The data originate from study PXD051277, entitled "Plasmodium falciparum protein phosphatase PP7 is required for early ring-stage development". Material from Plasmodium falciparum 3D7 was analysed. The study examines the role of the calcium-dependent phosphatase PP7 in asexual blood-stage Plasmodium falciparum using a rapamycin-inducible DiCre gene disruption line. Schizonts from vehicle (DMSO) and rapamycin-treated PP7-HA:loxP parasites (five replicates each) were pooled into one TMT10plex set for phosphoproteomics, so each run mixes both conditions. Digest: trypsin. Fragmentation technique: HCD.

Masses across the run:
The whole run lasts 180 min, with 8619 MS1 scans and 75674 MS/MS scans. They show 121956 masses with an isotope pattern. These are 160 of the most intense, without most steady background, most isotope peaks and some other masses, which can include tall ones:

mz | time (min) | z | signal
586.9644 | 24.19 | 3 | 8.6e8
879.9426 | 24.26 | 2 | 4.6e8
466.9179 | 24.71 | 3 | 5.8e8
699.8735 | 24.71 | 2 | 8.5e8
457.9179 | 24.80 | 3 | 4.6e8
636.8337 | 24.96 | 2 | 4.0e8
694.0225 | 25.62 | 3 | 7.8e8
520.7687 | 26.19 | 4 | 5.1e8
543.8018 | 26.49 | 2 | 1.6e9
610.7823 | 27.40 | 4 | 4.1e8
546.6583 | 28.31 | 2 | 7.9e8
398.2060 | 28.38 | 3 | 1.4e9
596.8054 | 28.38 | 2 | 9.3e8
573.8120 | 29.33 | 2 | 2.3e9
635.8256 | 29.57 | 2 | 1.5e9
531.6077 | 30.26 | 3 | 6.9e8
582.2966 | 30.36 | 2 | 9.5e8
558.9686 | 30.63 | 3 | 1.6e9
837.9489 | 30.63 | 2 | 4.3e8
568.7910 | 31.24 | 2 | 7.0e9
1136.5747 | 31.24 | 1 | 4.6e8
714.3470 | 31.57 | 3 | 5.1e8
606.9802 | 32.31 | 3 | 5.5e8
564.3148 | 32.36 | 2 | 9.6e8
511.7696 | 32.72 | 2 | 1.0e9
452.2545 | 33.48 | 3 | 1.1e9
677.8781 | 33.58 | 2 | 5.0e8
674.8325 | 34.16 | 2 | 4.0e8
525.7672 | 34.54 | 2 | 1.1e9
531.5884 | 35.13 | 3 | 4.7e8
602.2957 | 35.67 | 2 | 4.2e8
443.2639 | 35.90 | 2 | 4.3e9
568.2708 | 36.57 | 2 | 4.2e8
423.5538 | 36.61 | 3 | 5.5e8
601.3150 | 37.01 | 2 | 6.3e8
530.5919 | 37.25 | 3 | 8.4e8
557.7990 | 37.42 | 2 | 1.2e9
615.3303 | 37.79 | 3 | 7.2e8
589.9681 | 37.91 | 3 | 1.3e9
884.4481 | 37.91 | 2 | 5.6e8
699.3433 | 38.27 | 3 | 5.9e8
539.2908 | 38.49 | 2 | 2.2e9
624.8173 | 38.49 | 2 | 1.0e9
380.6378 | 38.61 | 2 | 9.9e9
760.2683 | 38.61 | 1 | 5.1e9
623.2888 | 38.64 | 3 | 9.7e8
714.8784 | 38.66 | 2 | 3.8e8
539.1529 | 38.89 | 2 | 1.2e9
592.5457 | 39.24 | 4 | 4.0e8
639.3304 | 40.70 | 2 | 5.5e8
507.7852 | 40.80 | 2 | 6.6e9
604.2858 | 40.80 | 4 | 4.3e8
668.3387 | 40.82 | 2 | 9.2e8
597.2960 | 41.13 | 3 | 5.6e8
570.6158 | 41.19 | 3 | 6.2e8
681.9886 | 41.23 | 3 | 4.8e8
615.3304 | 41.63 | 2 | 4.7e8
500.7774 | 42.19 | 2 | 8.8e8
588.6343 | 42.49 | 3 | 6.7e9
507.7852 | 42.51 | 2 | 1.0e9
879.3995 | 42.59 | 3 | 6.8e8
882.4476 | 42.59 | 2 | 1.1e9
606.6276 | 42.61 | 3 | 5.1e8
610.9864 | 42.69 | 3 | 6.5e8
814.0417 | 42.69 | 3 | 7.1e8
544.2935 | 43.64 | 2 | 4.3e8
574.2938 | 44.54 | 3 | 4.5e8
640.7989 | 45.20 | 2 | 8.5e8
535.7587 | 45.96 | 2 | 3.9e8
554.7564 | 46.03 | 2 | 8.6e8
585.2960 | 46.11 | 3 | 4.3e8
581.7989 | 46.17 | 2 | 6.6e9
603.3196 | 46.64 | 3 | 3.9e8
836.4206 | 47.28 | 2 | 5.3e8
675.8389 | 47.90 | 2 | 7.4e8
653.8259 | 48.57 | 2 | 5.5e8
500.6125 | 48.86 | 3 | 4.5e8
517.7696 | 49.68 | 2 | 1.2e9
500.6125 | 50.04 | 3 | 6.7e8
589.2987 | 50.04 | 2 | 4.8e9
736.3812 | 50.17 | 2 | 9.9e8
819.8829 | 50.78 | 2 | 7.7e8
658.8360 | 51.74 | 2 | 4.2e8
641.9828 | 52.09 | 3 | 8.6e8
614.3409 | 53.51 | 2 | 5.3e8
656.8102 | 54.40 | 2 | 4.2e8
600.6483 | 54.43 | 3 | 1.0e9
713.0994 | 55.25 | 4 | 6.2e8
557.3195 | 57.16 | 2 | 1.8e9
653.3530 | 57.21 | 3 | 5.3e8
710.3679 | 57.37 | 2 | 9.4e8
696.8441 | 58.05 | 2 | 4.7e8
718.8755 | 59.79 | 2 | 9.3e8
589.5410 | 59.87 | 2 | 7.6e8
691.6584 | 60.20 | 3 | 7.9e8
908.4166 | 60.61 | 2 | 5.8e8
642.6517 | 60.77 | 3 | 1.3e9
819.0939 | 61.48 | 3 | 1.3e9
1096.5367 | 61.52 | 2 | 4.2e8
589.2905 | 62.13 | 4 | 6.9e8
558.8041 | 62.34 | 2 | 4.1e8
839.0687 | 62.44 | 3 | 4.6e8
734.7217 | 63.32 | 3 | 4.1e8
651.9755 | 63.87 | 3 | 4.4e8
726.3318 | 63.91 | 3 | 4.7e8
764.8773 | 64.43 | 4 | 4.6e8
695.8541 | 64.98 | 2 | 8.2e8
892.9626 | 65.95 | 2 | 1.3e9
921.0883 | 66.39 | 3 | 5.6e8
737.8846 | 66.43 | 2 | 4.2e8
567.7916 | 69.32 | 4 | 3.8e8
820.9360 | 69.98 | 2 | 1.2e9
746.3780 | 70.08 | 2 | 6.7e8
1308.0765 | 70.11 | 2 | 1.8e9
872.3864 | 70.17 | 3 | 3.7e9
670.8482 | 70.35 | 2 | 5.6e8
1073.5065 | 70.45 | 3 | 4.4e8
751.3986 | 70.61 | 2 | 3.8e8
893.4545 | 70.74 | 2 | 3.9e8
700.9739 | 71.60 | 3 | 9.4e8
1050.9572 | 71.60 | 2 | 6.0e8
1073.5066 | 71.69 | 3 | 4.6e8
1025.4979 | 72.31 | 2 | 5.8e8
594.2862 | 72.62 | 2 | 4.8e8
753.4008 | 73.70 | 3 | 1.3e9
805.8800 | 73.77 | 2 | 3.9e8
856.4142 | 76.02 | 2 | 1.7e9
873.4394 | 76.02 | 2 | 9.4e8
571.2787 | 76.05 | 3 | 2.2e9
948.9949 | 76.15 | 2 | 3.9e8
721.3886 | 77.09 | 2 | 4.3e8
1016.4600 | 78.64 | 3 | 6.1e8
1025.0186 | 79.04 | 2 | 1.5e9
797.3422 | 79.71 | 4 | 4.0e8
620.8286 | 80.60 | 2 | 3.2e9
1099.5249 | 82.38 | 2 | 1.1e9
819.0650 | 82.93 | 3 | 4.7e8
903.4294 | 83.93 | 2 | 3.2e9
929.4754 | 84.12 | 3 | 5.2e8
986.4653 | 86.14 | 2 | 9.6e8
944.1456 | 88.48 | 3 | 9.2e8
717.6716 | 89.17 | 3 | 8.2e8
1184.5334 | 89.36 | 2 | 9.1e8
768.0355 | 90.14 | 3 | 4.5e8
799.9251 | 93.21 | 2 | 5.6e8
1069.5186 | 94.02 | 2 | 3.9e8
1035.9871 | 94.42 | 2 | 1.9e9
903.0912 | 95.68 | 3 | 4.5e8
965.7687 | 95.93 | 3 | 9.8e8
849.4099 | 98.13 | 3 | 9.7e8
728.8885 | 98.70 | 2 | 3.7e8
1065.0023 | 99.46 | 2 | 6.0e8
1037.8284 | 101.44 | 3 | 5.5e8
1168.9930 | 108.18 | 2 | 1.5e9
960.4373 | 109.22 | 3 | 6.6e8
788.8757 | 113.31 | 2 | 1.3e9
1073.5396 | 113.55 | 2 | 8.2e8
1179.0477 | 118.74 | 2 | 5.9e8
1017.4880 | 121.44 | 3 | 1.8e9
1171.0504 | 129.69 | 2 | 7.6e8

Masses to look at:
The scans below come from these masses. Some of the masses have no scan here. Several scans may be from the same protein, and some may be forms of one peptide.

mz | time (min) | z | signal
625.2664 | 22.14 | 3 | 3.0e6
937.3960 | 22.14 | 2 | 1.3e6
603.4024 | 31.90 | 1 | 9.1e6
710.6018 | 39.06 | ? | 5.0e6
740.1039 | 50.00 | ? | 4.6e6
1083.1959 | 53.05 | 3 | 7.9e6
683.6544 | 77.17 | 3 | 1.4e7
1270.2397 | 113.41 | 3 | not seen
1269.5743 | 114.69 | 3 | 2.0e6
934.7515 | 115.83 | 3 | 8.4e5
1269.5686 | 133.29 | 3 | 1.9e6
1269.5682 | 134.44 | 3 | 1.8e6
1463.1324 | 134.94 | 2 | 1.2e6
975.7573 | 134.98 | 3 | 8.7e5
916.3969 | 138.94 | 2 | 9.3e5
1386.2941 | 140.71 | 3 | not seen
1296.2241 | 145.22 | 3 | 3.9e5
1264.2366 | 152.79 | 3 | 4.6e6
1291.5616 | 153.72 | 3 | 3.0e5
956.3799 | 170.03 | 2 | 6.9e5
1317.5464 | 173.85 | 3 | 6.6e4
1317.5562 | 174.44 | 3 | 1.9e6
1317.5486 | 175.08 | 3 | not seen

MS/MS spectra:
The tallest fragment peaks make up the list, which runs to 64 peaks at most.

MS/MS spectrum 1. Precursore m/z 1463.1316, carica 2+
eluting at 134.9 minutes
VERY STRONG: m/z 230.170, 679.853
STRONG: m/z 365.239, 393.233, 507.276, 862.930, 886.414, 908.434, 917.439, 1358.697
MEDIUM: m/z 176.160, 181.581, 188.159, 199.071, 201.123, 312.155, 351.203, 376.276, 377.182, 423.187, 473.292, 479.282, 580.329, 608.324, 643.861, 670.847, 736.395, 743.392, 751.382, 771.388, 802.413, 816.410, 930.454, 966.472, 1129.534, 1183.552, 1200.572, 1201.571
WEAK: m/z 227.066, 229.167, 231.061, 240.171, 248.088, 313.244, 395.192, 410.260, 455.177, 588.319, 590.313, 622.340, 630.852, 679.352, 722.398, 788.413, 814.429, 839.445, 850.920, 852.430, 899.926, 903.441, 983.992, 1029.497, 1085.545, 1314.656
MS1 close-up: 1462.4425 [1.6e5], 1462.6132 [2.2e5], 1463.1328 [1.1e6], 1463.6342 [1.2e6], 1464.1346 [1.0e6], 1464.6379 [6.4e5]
Possible identities:
1. (+229.16)-YNTYDK(+229.16)DIC(+57.02)S(+79.97)DIELT(+79.97)DIDN (prob. 99%)
Source protein: Uncharacterized protein (PF3D7_1328300, Q8IE43)
Marked peaks:
ion	m/z
tag ion	230.170
y2-17	231.061
y2	248.088
a1	365.239
b1	393.233
a2	479.282
b2	507.276
a3	580.329
internal DK(+229.16)D	588.319
b3-18	590.313
b3	608.324
a4	743.392
internal YDK(+229.16)D	751.382
b4	771.388
b9^2+	816.410
b10-98^2+	850.920
b5	886.414
b11-98^2+	908.434
b13-98^2+	1029.497
b7	1358.697

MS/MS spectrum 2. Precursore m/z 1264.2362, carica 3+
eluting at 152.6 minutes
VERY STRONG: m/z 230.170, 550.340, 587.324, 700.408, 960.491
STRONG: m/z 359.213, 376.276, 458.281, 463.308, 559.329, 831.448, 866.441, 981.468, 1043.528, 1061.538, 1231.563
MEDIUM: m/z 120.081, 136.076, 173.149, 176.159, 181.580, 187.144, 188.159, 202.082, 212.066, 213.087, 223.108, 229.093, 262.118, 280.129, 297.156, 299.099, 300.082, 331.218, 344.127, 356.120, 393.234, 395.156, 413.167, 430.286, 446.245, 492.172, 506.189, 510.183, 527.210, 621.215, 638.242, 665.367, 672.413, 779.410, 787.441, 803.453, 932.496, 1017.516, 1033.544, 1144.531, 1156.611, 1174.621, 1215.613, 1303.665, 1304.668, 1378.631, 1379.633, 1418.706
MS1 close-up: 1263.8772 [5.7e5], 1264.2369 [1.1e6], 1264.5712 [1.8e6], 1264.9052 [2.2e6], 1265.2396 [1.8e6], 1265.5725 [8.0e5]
Possible identities:
1. (+229.16)-EVELMETIENLS(+79.97)DDIGSNNFSYDSNDSSK(+229.16) (prob. 60%)
2. (+229.16)-EVELMETIENLSDDIGS(+79.97)NNFSYDSNDSSK(+229.16) (prob. 40%)
The doubt is over which residue is modified.
Source protein: Uncharacterized protein (PF3D7_1328300, Q8IE43)
Marked peaks (top candidate):
ion	m/z
F immonium	120.081
Y immonium	136.076
internal SN	202.082
internal NN	229.093
tag ion	230.170
internal NF	262.118
a1	331.218
b1	359.213
y1	376.276
a2	430.286
b2	458.281
y2	463.308
y3	550.340
a3	559.329
b3	587.324
y4	665.367
a4	672.413
b4	700.408
y5	779.410
a5	803.453
b5	831.448
y6	866.441
a6	932.496
b6	960.491
y7	981.468
a7	1033.544
b7-18	1043.528
b7	1061.538
y8	1144.531
b8-18	1156.611
b8	1174.621
y9	1231.563
b9	1303.665
b9 13C	1304.668
y10	1378.631
y10 13C	1379.633

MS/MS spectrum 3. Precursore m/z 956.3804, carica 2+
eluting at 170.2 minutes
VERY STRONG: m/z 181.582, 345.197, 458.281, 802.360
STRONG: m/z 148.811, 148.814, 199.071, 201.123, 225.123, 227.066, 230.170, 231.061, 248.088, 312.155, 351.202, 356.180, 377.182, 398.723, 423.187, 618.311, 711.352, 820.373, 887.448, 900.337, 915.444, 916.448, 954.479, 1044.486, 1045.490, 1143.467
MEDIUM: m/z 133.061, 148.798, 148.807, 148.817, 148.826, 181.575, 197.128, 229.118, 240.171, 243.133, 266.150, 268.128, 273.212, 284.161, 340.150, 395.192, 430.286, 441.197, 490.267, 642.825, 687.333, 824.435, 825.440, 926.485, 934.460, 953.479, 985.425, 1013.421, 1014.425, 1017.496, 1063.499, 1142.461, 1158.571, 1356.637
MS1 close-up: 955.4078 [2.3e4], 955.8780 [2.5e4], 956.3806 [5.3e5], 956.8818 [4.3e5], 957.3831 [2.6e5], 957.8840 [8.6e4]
Possible identities:
1. (+229.16)-DIC(+57.02)S(+79.97)DIELT(+79.97)DIDN (prob. 99%)
Source protein: Uncharacterized protein (PF3D7_1328300, Q8IE43)
Marked peaks:
ion	m/z
y1	133.061
tag ion	230.170
y2-17	231.061
y2	248.088
b1	345.197
a2	430.286
b2	458.281
b3	618.311
b4-98	687.333
b5-98	802.360
b5	900.337
b6-98	915.444
a6	985.425
b6	1013.421
b7-98	1044.486
b7-98 13C	1045.490
b7	1142.461

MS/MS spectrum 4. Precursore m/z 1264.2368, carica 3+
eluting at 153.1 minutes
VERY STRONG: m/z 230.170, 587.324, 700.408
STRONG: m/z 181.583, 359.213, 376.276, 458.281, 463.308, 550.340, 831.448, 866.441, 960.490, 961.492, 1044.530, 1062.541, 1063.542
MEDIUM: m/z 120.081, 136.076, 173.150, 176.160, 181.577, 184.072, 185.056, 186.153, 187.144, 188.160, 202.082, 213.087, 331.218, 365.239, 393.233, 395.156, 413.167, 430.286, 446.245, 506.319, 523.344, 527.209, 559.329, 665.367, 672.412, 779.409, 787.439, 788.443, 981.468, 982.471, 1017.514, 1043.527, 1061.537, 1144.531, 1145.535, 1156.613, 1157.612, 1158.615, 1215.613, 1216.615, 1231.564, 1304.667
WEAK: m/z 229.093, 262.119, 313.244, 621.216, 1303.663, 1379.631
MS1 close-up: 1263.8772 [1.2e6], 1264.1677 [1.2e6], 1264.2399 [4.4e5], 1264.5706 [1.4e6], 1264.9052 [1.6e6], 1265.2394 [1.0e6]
Possible identities:
1. (+229.16)-EVELMETIENLS(+79.97)DDIGSNNFSYDSNDSSK(+229.16) (prob. 55%)
2. (+229.16)-EVELMETIENLSDDIGS(+79.97)NNFSYDSNDSSK(+229.16) (prob. 45%)
The doubt is over which residue is modified.
Source protein: Uncharacterized protein (PF3D7_1328300, Q8IE43)
Marked peaks (top candidate):
ion	m/z
F immonium	120.081
Y immonium	136.076
internal SN-18	184.072
internal SN	202.082
internal NN	229.093
tag ion	230.170
internal NF	262.119
a1	331.218
b1	359.213
y1	376.276
a2	430.286
b2	458.281
y2	463.308
y3	550.340
a3	559.329
b3	587.324
y4	665.367
a4	672.412
b4	700.408
y5	779.409
b5	831.448
y6	866.441
b6	960.490
b6 13C	961.492
y7	981.468
y7 13C	982.471
b7-18	1043.527
b7	1061.537
y8	1144.531
y8 13C	1145.535
b8-18	1156.613
b8-18 13C	1157.612
y9	1231.564
b9	1303.663

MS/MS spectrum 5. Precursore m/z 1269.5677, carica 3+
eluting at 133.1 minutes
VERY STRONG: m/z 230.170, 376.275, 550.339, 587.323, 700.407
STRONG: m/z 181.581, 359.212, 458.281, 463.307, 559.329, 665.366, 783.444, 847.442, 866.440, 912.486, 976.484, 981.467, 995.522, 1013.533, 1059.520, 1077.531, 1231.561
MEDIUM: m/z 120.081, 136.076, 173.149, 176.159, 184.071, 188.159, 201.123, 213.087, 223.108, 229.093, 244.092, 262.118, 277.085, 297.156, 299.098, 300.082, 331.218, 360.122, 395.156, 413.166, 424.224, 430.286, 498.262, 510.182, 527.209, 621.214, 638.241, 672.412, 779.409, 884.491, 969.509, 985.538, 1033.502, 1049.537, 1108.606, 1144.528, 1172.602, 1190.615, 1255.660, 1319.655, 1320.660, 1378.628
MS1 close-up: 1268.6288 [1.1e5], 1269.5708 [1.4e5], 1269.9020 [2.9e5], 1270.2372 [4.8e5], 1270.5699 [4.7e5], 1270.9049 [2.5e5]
Possible identities:
1. (+229.16)-EVELM(+15.99)ETIENLS(+79.97)DDIGSNNFSYDSNDSSK(+229.16) (prob. 60%)
2. (+229.16)-EVELM(+15.99)ETIENLSDDIGS(+79.97)NNFSYDSNDSSK(+229.16) (prob. 40%)
The doubt is over which residue is modified.
Source protein: Uncharacterized protein (PF3D7_1328300, Q8IE43)
Marked peaks (top candidate):
ion	m/z
F immonium	120.081
Y immonium	136.076
internal NN	229.093
tag ion	230.170
internal EN	244.092
internal NF	262.118
internal M(+15.99)E	277.085
a1	331.218
b1	359.212
y1	376.275
a2	430.286
b2	458.281
y2	463.307
y3	550.339
a3	559.329
b3	587.323
y4	665.366
a4	672.412
b4	700.407
y5	779.409
b5-64	783.444
b5	847.442
y6	866.440
b6-64	912.486
b6	976.484
y7	981.467
b7-64	1013.533
a7	1049.537
b7-18	1059.520
b7	1077.531
y8	1144.528
b8-18	1172.602
b8	1190.615
y9	1231.561
b9-64	1255.660
b9	1319.655
b9 13C	1320.660
y10	1378.628

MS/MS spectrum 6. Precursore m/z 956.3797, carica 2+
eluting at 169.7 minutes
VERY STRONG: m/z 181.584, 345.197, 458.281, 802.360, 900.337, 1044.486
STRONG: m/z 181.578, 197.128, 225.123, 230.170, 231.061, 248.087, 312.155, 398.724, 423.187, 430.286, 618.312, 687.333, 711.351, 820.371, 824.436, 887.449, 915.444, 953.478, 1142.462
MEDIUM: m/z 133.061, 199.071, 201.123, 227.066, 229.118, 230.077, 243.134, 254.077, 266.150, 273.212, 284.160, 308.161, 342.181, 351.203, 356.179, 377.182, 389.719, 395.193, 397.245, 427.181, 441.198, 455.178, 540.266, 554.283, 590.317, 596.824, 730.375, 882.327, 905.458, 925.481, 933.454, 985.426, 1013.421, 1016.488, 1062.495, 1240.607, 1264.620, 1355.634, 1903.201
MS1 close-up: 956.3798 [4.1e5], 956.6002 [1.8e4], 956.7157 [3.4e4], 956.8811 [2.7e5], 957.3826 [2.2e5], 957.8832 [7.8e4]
The same precursor as scan 3. Shared peaks include that scan's b1, b2, b3, b5, b6, b7, y1 and y2.
Possible identities:
1. (+229.16)-DIC(+57.02)S(+79.97)DIELT(+79.97)DIDN (prob. 99%)
Source protein: Uncharacterized protein (PF3D7_1328300, Q8IE43)
Marked peaks:
ion	m/z
y1	133.061
internal DI-28	201.123
internal IE-18	225.123
internal DI	229.118
y2-18	230.077
tag ion	230.170
y2-17	231.061
internal IE	243.134
y2	248.087
b1	345.197
a2	430.286
b2	458.281
a3	590.317
b3	618.312
b4-98	687.333
b5-98	802.360
b5-18	882.327
b5	900.337
b6-98	915.444
a6	985.426
b6	1013.421
b7-98	1044.486
b7	1142.462

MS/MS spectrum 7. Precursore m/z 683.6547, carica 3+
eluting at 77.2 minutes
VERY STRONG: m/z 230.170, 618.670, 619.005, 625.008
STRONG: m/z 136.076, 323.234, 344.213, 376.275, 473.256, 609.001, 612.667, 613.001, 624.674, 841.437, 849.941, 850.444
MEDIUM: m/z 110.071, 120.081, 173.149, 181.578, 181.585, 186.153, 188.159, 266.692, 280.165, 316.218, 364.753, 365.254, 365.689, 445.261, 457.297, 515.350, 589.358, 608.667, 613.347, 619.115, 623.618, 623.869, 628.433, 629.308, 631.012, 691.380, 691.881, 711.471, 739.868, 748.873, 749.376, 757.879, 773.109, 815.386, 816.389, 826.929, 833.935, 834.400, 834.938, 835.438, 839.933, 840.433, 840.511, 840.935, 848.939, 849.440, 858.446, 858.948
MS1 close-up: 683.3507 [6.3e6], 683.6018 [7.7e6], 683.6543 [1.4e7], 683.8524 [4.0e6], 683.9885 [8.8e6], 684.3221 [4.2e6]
Possible identities:
1. (+229.16)-NESS(+79.97)FGYET(+79.97)LRK(+229.16) (prob. 30%)
2. (+229.16)-NESSFGY(+79.97)ET(+79.97)LRK(+229.16) (prob. 25%)
3. (+229.16)-NES(+79.97)SFGYET(+79.97)LRK(+229.16) (prob. 20%)
4. (+229.16)-NESS(+79.97)FGY(+79.97)ETLRK(+229.16) (prob. 15%)
The doubt is over which residue is modified.
Source protein: ATPase AAA-type core domain-containing protein (PF3D7_0503200, Q8I469)
Marked peaks (top candidate):
ion	m/z
F immonium	120.081
Y immonium	136.076
tag ion	230.170
y2^2+	266.692
a1	316.218
y3^2+	323.234
b1	344.213
y4-98^2+	364.753
y1	376.275
a2	445.261
b2	473.256
y2-17	515.350
y3-17	628.433
b4-98	629.308
y10-98^2+	739.868

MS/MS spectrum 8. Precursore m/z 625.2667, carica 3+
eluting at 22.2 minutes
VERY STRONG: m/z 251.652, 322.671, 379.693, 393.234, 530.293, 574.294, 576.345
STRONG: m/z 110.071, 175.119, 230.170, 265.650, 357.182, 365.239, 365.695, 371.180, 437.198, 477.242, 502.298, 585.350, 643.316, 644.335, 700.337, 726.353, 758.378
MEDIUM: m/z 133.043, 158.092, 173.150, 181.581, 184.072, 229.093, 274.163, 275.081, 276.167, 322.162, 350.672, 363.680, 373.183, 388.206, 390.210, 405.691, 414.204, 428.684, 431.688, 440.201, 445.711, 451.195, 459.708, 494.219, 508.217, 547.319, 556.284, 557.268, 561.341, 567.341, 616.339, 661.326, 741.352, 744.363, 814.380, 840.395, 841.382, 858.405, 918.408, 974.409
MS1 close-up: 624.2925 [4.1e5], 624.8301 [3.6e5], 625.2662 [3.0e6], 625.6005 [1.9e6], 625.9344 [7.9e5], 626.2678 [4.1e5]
Possible identities:
1. (+229.16)-YHNNC(+57.02)NTS(+79.97)PSNTR (prob. 90%)
2. (+229.16)-YHNNC(+57.02)NT(+79.97)SPSNTR (prob. 10%)
The doubt is over which residue is modified.
Source protein: ATPase AAA-type core domain-containing protein (PF3D7_0503200, Q8I469)
Marked peaks (top candidate):
ion	m/z
H immonium	110.071
C(cam) immonium	133.043
y1-17	158.092
y1	175.119
internal NN	229.093
tag ion	230.170
b2^2+	265.650
internal NC(+57.02)	275.081
y2	276.167
y6-98^2+	322.162
b3^2+	322.671
a1	365.239
b4-17^2+	371.180
y3-17	373.183
b4^2+	379.693
y3	390.210
b1	393.234
b5-17^2+	451.195
b5^2+	459.708
y4	477.242
a2	502.298
b6-17^2+	508.217
b2	530.293
y5-18	556.284
y5-17	557.268
y5	574.294
a3	616.339
y6-98	643.316
b3	644.335
b4-17	741.352
y7-98	744.363
b4	758.378
y8-98	858.405
b5	918.408

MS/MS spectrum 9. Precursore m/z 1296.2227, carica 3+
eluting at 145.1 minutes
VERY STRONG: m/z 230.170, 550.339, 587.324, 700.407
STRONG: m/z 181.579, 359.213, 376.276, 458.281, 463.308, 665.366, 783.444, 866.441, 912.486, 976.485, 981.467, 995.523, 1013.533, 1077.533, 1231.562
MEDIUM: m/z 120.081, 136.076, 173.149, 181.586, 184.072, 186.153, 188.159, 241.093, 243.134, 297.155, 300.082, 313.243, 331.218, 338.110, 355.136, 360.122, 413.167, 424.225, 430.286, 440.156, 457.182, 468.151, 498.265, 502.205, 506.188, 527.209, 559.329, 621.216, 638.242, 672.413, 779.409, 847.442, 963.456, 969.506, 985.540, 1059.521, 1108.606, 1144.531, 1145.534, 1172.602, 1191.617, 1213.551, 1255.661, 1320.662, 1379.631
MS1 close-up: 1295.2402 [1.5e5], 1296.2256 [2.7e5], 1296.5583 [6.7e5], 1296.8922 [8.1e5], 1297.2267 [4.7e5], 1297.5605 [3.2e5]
Possible identities:
1. (+229.16)-EVELM(+15.99)ETIENLS(+79.97)DDIGS(+79.97)NNFSYDSNDSSK(+229.16) (prob. 70%)
2. (+229.16)-EVELM(+15.99)ETIENLS(+79.97)DDIGSNNFS(+79.97)YDSNDSSK(+229.16) (prob. 10%)
3. (+229.16)-EVELM(+15.99)ET(+79.97)IENLS(+79.97)DDIGSNNFSYDSNDSSK(+229.16) (prob. 5%)
4. (+229.16)-EVELM(+15.99)ETIENLSDDIGS(+79.97)NNFS(+79.97)YDSNDSSK(+229.16) (prob. 5%)
The doubt is over which residue is modified.
Source protein: Uncharacterized protein (PF3D7_1328300, Q8IE43)
Marked peaks (top candidate):
ion	m/z
F immonium	120.081
Y immonium	136.076
tag ion	230.170
internal EL	243.134
a1	331.218
internal IGS(+79.97)	338.110
b1	359.213
y1	376.276
a2	430.286
b2	458.281
y2	463.308
y3	550.339
a3	559.329
b3	587.324
y4	665.366
a4	672.413
b4	700.407
y5	779.409
b5-64	783.444
b5	847.442
y6	866.441
b6-64	912.486
y7-18	963.456
b6	976.485
y7	981.467
b7-64	1013.533
b7-18	1059.521
b7	1077.533
y8	1144.531
y8 13C	1145.534
b8-18	1172.602
y9-18	1213.551
y9	1231.562
b9-64	1255.661

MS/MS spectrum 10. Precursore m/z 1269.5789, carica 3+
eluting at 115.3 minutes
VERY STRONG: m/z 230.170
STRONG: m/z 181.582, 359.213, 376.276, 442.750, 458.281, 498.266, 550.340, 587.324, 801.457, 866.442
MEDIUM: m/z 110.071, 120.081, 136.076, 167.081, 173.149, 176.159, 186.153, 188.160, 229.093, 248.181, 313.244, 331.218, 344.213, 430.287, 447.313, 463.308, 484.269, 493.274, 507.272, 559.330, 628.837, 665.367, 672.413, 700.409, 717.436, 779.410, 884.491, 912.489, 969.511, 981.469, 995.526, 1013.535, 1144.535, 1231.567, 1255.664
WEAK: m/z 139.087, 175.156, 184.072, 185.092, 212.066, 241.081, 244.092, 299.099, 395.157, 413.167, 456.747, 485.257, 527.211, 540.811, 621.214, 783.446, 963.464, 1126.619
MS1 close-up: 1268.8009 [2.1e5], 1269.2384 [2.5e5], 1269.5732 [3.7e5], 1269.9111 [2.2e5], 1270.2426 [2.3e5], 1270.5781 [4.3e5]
Possible identities:
1. (+229.16)-EVELM(+15.99)ET(+79.97)IENLSDDIGSNNFSYDSNDSSK(+229.16) (prob. 50%)
2. (+229.16)-EVELM(+15.99)ETIENLS(+79.97)DDIGSNNFSYDSNDSSK(+229.16) (prob. 20%)
3. (+229.16)-EVELM(+15.99)ETIENLSDDIGS(+79.97)NNFSYDSNDSSK(+229.16) (prob. 20%)
The doubt is over which residue is modified.
Source protein: Uncharacterized protein (PF3D7_1328300, Q8IE43)
Marked peaks (top candidate):
ion	m/z
F immonium	120.081
Y immonium	136.076
tag ion	230.170
a1	331.218
b1	359.213
y1	376.276
a2	430.287
b2	458.281
y2	463.308
y3	550.340
a3	559.330
b3	587.324
y4	665.367
a4	672.413
b4	700.409
y5	779.410
b5-64	783.446
y6	866.442
b6-64	912.489
y7-18	963.464
y7	981.469
y8	1144.535
y9	1231.567

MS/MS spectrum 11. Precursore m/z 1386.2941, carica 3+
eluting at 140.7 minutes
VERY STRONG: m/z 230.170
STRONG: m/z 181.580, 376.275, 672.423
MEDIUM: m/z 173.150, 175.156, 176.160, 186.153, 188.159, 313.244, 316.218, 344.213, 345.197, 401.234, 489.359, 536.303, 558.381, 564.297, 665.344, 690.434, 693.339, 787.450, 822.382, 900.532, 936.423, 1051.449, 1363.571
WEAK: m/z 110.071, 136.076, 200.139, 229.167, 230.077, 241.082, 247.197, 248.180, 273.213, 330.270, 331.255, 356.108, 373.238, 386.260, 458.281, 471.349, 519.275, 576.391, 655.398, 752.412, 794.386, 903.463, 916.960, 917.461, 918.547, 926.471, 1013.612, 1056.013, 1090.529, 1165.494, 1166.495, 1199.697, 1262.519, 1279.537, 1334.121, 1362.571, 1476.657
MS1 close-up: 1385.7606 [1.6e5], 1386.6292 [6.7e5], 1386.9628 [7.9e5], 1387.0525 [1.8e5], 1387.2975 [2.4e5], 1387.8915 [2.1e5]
Possible identities: unassigned

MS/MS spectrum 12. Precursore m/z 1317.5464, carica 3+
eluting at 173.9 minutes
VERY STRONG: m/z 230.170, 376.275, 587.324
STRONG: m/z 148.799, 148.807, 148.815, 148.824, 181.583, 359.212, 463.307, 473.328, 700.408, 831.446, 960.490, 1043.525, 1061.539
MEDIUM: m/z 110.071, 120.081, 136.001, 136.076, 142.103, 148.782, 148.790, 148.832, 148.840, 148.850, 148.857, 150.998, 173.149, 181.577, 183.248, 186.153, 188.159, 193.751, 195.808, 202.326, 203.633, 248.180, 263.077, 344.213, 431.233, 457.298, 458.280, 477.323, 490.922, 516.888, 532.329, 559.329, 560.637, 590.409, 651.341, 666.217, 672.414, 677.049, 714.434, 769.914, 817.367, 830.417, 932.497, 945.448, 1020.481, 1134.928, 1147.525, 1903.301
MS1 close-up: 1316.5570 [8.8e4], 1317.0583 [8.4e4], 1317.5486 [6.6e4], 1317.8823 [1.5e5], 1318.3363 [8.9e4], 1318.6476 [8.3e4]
Possible identities:
1. (+229.16)-EVELMETIENLSDDIGSNNFSY(+79.97)DS(+79.97)NDS(+79.97)SK(+229.16) (prob. 20%)
2. (+229.16)-EVELMETIENLSDDIGSNNFS(+79.97)Y(+79.97)DSNDS(+79.97)SK(+229.16) (prob. 15%)
3. (+229.16)-EVELMETIENLS(+79.97)DDIGSNNFSY(+79.97)DSNDS(+79.97)SK(+229.16) (prob. 10%)
4. (+229.16)-EVELMETIENLSDDIGS(+79.97)NNFSY(+79.97)DSNDS(+79.97)SK(+229.16) (prob. 10%)
The doubt is over which residue is modified.
Source protein: Uncharacterized protein (PF3D7_1328300, Q8IE43), if the peptide is right
Marked peaks (top candidate):
ion	m/z
F immonium	120.081
Y immonium	136.076
tag ion	230.170
b1	359.212
y1	376.275
b2	458.280
y2	463.307
y3-98	532.329
a3	559.329
b3	587.324
a4	672.414
b4	700.408
b5	831.446
a6	932.497
b6	960.490
b7-18	1043.525
b7	1061.539

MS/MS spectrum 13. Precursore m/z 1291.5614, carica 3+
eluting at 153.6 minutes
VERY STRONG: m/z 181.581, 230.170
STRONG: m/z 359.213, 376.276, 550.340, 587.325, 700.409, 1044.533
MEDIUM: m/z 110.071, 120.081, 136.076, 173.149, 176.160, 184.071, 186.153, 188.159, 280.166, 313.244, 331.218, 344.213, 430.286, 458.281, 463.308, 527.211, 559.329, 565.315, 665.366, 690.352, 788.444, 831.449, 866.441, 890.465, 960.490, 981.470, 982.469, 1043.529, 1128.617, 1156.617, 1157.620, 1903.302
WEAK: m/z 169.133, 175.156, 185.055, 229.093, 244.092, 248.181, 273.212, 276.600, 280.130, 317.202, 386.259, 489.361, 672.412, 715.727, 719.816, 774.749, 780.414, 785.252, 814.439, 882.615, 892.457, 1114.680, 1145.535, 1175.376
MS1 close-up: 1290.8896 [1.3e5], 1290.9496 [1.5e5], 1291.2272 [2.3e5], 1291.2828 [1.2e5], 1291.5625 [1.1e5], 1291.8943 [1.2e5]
Possible identities:
1. (+229.16)-EVELMET(+79.97)IENLSDDIGSNNFS(+79.97)YDSNDSSK(+229.16) as its M+2 isotope (prob. 20%)
2. (+229.16)-EVELMET(+79.97)IENLSDDIGS(+79.97)NNFSYDSNDSSK(+229.16) as its M+2 isotope (prob. 20%)
3. (+229.16)-EVELMET(+79.97)IENLS(+79.97)DDIGSNNFSYDSNDSSK(+229.16) as its M+2 isotope (prob. 15%)
4. (+229.16)-EVELMET(+79.97)IENLSDDIGSNNFSY(+79.97)DSNDSSK(+229.16) as its M+2 isotope (prob. 10%)
The doubt is over which residue is modified.
Source protein: Uncharacterized protein (PF3D7_1328300, Q8IE43), if the peptide is right
Marked peaks (top candidate):
ion	m/z
F immonium	120.081
Y immonium	136.076
tag ion	230.170
a1	331.218
b1	359.213
y1	376.276
a2	430.286
b2	458.281
y2	463.308
y3	550.340
a3	559.329
b3	587.325
y4	665.366
a4	672.412
b4	700.409
b5	831.449
y6	866.441
b6	960.490
y7	981.470
y7 13C	982.469
b7-98	1043.529
b7-98 13C	1044.533
b8-98	1156.617
b8-98 13C	1157.620

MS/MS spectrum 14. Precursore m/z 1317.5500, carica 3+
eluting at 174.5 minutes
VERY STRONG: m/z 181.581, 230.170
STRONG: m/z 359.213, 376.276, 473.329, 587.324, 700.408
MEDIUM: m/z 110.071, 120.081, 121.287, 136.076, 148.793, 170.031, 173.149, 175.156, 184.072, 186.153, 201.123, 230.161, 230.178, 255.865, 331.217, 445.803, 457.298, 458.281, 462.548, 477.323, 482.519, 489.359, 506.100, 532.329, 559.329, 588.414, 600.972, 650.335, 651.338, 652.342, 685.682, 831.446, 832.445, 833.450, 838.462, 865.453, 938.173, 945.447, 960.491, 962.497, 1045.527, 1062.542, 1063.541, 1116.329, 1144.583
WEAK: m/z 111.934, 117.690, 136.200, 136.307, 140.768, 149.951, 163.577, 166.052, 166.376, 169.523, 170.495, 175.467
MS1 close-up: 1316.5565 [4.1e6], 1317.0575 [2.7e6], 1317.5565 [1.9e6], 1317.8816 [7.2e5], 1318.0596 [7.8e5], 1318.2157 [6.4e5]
Possible identities:
1. (+229.16)-EVELMET(+79.97)IENLSDDIGSNNFSY(+79.97)DSNDSS(+79.97)K(+229.16) (prob. 15%)
2. (+229.16)-EVELMETIENLSDDIGSNNFSY(+79.97)DS(+79.97)NDSS(+79.97)K(+229.16) (prob. 5%)
3. (+229.16)-EVELMET(+79.97)IENLSDDIGSNNFSY(+79.97)DSNDS(+79.97)SK(+229.16) (prob. 5%)
4. (+229.16)-EVELMET(+79.97)IENLSDDIGSNNFSYDS(+79.97)NDSS(+79.97)K(+229.16) (prob. 5%)
The doubt is over which residue is modified.
Source protein: Uncharacterized protein (PF3D7_1328300, Q8IE43), if the peptide is right
Marked peaks (top candidate):
ion	m/z
F immonium	120.081
Y immonium	136.076
tag ion	230.170
a1	331.217
b1	359.213
y1	376.276
b2	458.281
y3-98	532.329
a3	559.329
b3	587.324
b4	700.408
b5	831.446
b6	960.491

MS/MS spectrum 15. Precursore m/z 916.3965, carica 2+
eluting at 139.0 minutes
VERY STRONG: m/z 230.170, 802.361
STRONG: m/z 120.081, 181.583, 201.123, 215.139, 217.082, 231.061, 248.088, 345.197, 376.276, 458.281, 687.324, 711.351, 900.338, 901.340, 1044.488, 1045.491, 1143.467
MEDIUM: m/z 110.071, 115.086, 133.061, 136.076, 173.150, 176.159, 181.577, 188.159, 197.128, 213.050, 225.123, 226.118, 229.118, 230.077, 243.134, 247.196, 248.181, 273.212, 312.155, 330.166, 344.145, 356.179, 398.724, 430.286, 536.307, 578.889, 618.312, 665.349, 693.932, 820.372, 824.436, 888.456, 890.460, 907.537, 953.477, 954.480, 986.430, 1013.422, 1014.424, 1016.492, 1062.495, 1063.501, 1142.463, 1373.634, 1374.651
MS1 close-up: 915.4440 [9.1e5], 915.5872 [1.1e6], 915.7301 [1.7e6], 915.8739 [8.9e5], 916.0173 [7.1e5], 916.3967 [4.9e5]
Against scan 6, the neutral mass is about 79.97 Da lighter. Shared peaks include scan 6's b1, b2, b3, b5, b6, b7, y1 and y2.
Possible identities:
1. (+229.16)-DIC(+57.02)S(+79.97)DIELTDIDN (prob. 99%)
Source protein: Uncharacterized protein (PF3D7_1328300, Q8IE43)
Marked peaks:
ion	m/z
y1	133.061
y2-18	230.077
tag ion	230.170
y2-17	231.061
y2	248.088
internal LTD-18	312.155
internal LTD	330.166
y3-17	344.145
b1	345.197
a2	430.286
b2	458.281
b3	618.312
b5-98	802.361
b5	900.338
b6	1013.422
b7-98	1044.488
b7-98 13C	1045.491
b7	1142.463
b10-98	1373.634

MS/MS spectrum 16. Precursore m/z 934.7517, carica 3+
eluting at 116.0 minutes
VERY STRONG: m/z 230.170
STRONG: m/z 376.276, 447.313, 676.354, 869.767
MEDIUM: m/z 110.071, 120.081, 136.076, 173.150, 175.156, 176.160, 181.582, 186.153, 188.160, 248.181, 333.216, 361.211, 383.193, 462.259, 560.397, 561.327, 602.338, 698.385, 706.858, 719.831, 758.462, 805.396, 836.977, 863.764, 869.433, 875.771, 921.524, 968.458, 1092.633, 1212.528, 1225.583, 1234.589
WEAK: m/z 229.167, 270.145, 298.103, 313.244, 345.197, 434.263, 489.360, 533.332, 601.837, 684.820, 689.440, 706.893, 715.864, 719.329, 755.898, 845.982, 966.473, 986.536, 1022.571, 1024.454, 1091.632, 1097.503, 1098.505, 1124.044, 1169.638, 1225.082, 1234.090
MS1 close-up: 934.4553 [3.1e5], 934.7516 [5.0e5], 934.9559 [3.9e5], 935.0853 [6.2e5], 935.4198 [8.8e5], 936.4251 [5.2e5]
Possible identities:
1. (+229.16)-MTVDEYEDRS(+79.97)FTYS(+79.97)ELAK(+229.16) (prob. 98%)
Source protein: Uncharacterized protein (PF3D7_1328300, Q8IE43)
Marked peaks:
ion	m/z
F immonium	120.081
Y immonium	136.076
tag ion	230.170
a1	333.216
b1	361.211
y1	376.276
a2	434.263
y2	447.313
b2	462.259
a3	533.332
y3	560.397
b3	561.327
b4	676.354
b9^2+	684.820
y4	689.440
b10-98^2+	719.329
b10-98^2+ 13C	719.831
y5-98	758.462
b5	805.396
y6-98	921.524
b6	968.458
y7-98	1022.571
b7	1097.503
b7 13C	1098.505
y8-98	1169.638
b8	1212.528

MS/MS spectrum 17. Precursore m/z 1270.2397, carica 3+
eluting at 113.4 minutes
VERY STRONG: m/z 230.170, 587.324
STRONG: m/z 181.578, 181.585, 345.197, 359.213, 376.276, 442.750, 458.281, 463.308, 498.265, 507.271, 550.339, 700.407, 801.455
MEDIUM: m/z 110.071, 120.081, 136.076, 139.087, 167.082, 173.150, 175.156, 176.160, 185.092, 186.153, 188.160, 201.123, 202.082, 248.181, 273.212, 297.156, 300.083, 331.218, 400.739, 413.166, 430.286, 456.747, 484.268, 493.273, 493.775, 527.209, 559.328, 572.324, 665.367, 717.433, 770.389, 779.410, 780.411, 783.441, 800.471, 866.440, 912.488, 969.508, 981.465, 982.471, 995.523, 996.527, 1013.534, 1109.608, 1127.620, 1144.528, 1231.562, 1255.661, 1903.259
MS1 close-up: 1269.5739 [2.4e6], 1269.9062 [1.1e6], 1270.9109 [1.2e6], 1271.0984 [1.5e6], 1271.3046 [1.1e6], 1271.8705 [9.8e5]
Possible identities:
1. (+229.16)-EVELM(+15.99)ET(+79.97)IENLSDDIGSNNFSYDSNDSSK(+229.16) as its M+2 isotope (prob. 75%)
2. (+229.16)-EVELM(+15.99)ETIENLS(+79.97)DDIGSNNFSYDSNDSSK(+229.16) as its M+2 isotope (prob. 5%)
3. (+229.16)-EVELM(+15.99)ETIENLSDDIGS(+79.97)NNFSYDSNDSSK(+229.16) as its M+2 isotope (prob. 5%)
The doubt is over which residue is modified.
Source protein: Uncharacterized protein (PF3D7_1328300, Q8IE43)
Marked peaks (top candidate):
ion	m/z
F immonium	120.081
Y immonium	136.076
tag ion	230.170
a1	331.218
b1	359.213
y1	376.276
a2	430.286
b2	458.281
y2	463.308
y3	550.339
a3	559.328
b3	587.324
y4	665.367
b4	700.407
y5	779.410
y5 13C	780.411
b5-64	783.441
y6	866.440
b6-64	912.488
y7	981.465
y7 13C	982.471
y8	1144.528
y9	1231.562

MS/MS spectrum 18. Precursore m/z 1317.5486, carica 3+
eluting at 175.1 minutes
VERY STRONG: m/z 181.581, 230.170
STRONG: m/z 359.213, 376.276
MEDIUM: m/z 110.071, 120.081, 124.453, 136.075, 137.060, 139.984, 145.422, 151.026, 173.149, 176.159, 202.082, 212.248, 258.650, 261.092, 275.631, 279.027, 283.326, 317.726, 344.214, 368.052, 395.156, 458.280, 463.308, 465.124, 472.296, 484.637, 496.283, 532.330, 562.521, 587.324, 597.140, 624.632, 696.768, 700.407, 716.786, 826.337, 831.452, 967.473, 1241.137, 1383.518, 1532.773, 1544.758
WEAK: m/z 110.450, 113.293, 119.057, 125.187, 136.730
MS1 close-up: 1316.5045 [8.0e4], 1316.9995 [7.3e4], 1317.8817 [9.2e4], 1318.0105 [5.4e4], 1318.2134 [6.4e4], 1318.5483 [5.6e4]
Possible identities:
1. (+229.16)-EVELMET(+79.97)IENLSDDIGSNNFSY(+79.97)DSNDS(+79.97)SK(+229.16) (prob. 15%)
2. (+229.16)-EVELMET(+79.97)IENLSDDIGSNNFSYDS(+79.97)NDS(+79.97)SK(+229.16) (prob. 10%)
3. (+229.16)-EVELMET(+79.97)IENLSDDIGSNNFS(+79.97)YDSNDS(+79.97)SK(+229.16) (prob. 5%)
4. (+229.16)-EVELMET(+79.97)IENLS(+79.97)DDIGSNNFSYDSNDS(+79.97)SK(+229.16) (prob. 5%)
The doubt is over which residue is modified.
Source protein: Uncharacterized protein (PF3D7_1328300, Q8IE43), if the peptide is right
Marked peaks (top candidate):
ion	m/z
F immonium	120.081
Y immonium	136.075
tag ion	230.170
b1	359.213
y1	376.276
b2	458.280
y2	463.308
y3-98	532.330
b3	587.324
b4	700.407
b5	831.452

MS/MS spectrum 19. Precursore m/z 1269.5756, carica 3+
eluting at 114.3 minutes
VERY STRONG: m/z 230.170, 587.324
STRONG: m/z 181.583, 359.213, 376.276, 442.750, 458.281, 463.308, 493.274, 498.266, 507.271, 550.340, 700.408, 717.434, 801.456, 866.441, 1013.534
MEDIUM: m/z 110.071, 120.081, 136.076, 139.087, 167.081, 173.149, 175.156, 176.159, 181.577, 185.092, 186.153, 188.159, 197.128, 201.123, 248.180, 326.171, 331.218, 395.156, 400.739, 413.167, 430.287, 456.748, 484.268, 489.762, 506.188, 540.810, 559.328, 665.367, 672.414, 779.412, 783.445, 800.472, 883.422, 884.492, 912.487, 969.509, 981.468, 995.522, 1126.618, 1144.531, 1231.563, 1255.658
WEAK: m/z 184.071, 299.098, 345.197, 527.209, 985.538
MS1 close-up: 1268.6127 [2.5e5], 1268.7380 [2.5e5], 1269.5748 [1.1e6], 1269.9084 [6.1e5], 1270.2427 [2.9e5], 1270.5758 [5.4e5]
Possible identities:
1. (+229.16)-EVELM(+15.99)ET(+79.97)IENLSDDIGSNNFSYDSNDSSK(+229.16) (prob. 70%)
2. (+229.16)-EVELM(+15.99)ETIENLS(+79.97)DDIGSNNFSYDSNDSSK(+229.16) (prob. 10%)
3. (+229.16)-EVELM(+15.99)ETIENLSDDIGS(+79.97)NNFSYDSNDSSK(+229.16) (prob. 10%)
The doubt is over which residue is modified.
Source protein: Uncharacterized protein (PF3D7_1328300, Q8IE43)
Marked peaks (top candidate):
ion	m/z
F immonium	120.081
Y immonium	136.076
internal LS	201.123
tag ion	230.170
a1	331.218
b1	359.213
y1	376.276
a2	430.287
b2	458.281
y2	463.308
y3	550.340
a3	559.328
b3	587.324
y4	665.367
a4	672.414
b4	700.408
y5	779.412
b5-64	783.445
y6	866.441
b6-64	912.487
y7	981.468
y8	1144.531
y9	1231.563

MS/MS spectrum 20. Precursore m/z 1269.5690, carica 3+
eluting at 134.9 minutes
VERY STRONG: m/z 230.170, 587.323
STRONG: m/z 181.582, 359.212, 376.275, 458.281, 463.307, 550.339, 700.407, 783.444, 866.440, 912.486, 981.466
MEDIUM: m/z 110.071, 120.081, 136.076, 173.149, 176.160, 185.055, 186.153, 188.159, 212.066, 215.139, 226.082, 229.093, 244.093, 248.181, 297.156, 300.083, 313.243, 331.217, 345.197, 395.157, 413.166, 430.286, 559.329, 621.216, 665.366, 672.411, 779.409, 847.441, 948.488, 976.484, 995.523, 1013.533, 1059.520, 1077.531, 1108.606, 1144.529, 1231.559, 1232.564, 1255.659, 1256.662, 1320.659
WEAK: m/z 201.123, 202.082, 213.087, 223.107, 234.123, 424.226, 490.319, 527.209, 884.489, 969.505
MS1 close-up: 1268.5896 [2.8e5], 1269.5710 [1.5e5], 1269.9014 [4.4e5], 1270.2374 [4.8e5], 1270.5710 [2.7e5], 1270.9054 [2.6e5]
Possible identities:
1. (+229.16)-EVELM(+15.99)ETIENLS(+79.97)DDIGSNNFSYDSNDSSK(+229.16) (prob. 50%)
2. (+229.16)-EVELM(+15.99)ETIENLSDDIGS(+79.97)NNFSYDSNDSSK(+229.16) (prob. 35%)
3. (+229.16)-EVELM(+15.99)ET(+79.97)IENLSDDIGSNNFSYDSNDSSK(+229.16) (prob. 10%)
The doubt is over which residue is modified.
Source protein: Uncharacterized protein (PF3D7_1328300, Q8IE43)
Marked peaks (top candidate):
ion	m/z
F immonium	120.081
Y immonium	136.076
internal SN	202.082
internal TI	215.139
internal EN-18	226.082
internal NN	229.093
tag ion	230.170
internal EN	244.093
a1	331.217
b1	359.212
y1	376.275
a2	430.286
b2	458.281
y2	463.307
y3	550.339
a3	559.329
b3	587.323
y4	665.366
a4	672.411
b4	700.407
y5	779.409
b5-64	783.444
b5	847.441
y6	866.440
b6-64	912.486
a6	948.488
b6	976.484
y7	981.466
b7-64	1013.533
b7-18	1059.520
b7	1077.531
y8	1144.529
y9	1231.559
b9-64	1255.659
b9-64 13C	1256.662

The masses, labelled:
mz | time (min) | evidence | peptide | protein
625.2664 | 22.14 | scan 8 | (+229.16)-YHNNC(+57.02)NTS(+79.97)PSNTR (site uncertain) | ATPase AAA-type core domain-containing protein (Q8I469)
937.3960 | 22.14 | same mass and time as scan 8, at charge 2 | (+229.16)-YHNNC(+57.02)NTS(+79.97)PSNTR (site uncertain) | ATPase AAA-type core domain-containing protein (Q8I469)
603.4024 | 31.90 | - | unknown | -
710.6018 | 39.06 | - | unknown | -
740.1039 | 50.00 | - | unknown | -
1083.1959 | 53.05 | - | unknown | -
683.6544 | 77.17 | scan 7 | (+229.16)-NESS(+79.97)FGYET(+79.97)LRK(+229.16) (site uncertain) | ATPase AAA-type core domain-containing protein (Q8I469)
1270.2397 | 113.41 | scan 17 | (+229.16)-EVELM(+15.99)ET(+79.97)IENLSDDIGSNNFSYDSNDSSK(+229.16) as its M+2 isotope (site uncertain) | Uncharacterized protein (Q8IE43)
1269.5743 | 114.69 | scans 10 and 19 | (+229.16)-EVELM(+15.99)ET(+79.97)IENLSDDIGSNNFSYDSNDSSK(+229.16) (site uncertain) | Uncharacterized protein (Q8IE43)
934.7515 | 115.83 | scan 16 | (+229.16)-MTVDEYEDRS(+79.97)FTYS(+79.97)ELAK(+229.16) | Uncharacterized protein (Q8IE43)
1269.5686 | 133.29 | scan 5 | (+229.16)-EVELM(+15.99)ETIENLS(+79.97)DDIGSNNFSYDSNDSSK(+229.16) (site uncertain) | Uncharacterized protein (Q8IE43)
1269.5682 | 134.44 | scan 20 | (+229.16)-EVELM(+15.99)ETIENLS(+79.97)DDIGSNNFSYDSNDSSK(+229.16) (site uncertain) | Uncharacterized protein (Q8IE43)
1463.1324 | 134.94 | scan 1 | (+229.16)-YNTYDK(+229.16)DIC(+57.02)S(+79.97)DIELT(+79.97)DIDN | Uncharacterized protein (Q8IE43)
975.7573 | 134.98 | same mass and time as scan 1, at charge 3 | (+229.16)-YNTYDK(+229.16)DIC(+57.02)S(+79.97)DIELT(+79.97)DIDN | Uncharacterized protein (Q8IE43)
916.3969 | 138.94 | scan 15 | (+229.16)-DIC(+57.02)S(+79.97)DIELTDIDN | Uncharacterized protein (Q8IE43)
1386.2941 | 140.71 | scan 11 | unknown | -
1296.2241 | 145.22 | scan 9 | (+229.16)-EVELM(+15.99)ETIENLS(+79.97)DDIGS(+79.97)NNFSYDSNDSSK(+229.16) (site uncertain) | Uncharacterized protein (Q8IE43)
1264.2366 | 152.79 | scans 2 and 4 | (+229.16)-EVELMETIENLS(+79.97)DDIGSNNFSYDSNDSSK(+229.16) (site uncertain) | Uncharacterized protein (Q8IE43)
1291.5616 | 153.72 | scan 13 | (+229.16)-EVELMET(+79.97)IENLSDDIGSNNFS(+79.97)YDSNDSSK(+229.16) as its M+2 isotope (only a guess) | Uncharacterized protein (Q8IE43), if the peptide is right
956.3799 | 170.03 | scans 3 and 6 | (+229.16)-DIC(+57.02)S(+79.97)DIELT(+79.97)DIDN | Uncharacterized protein (Q8IE43)
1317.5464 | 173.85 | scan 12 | (+229.16)-EVELMETIENLSDDIGSNNFSY(+79.97)DS(+79.97)NDS(+79.97)SK(+229.16) (only a guess) | Uncharacterized protein (Q8IE43), if the peptide is right
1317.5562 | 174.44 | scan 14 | (+229.16)-EVELMET(+79.97)IENLSDDIGSNNFSY(+79.97)DSNDSS(+79.97)K(+229.16) (only a guess) | Uncharacterized protein (Q8IE43), if the peptide is right
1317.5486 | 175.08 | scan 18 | (+229.16)-EVELMET(+79.97)IENLSDDIGSNNFSY(+79.97)DSNDS(+79.97)SK(+229.16) (only a guess) | Uncharacterized protein (Q8IE43), if the peptide is right

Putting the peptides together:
- Scans 1, 2, 3, 4, 5, 6, 9, 10, 15, 16, 17, 19 and 20: 4 peptides of Uncharacterized protein (PF3D7_1328300, Q8IE43). These scans cover residues 29-57, 266-283 and 314-332 of its 332 residues. Scans 12, 13, 14 and 18 may belong here too.
- Scans 7 and 8: 2 peptides of ATPase AAA-type core domain-containing protein (PF3D7_0503200, Q8I469). These scans cover residues 576-588 and 656-667 of its 979 residues.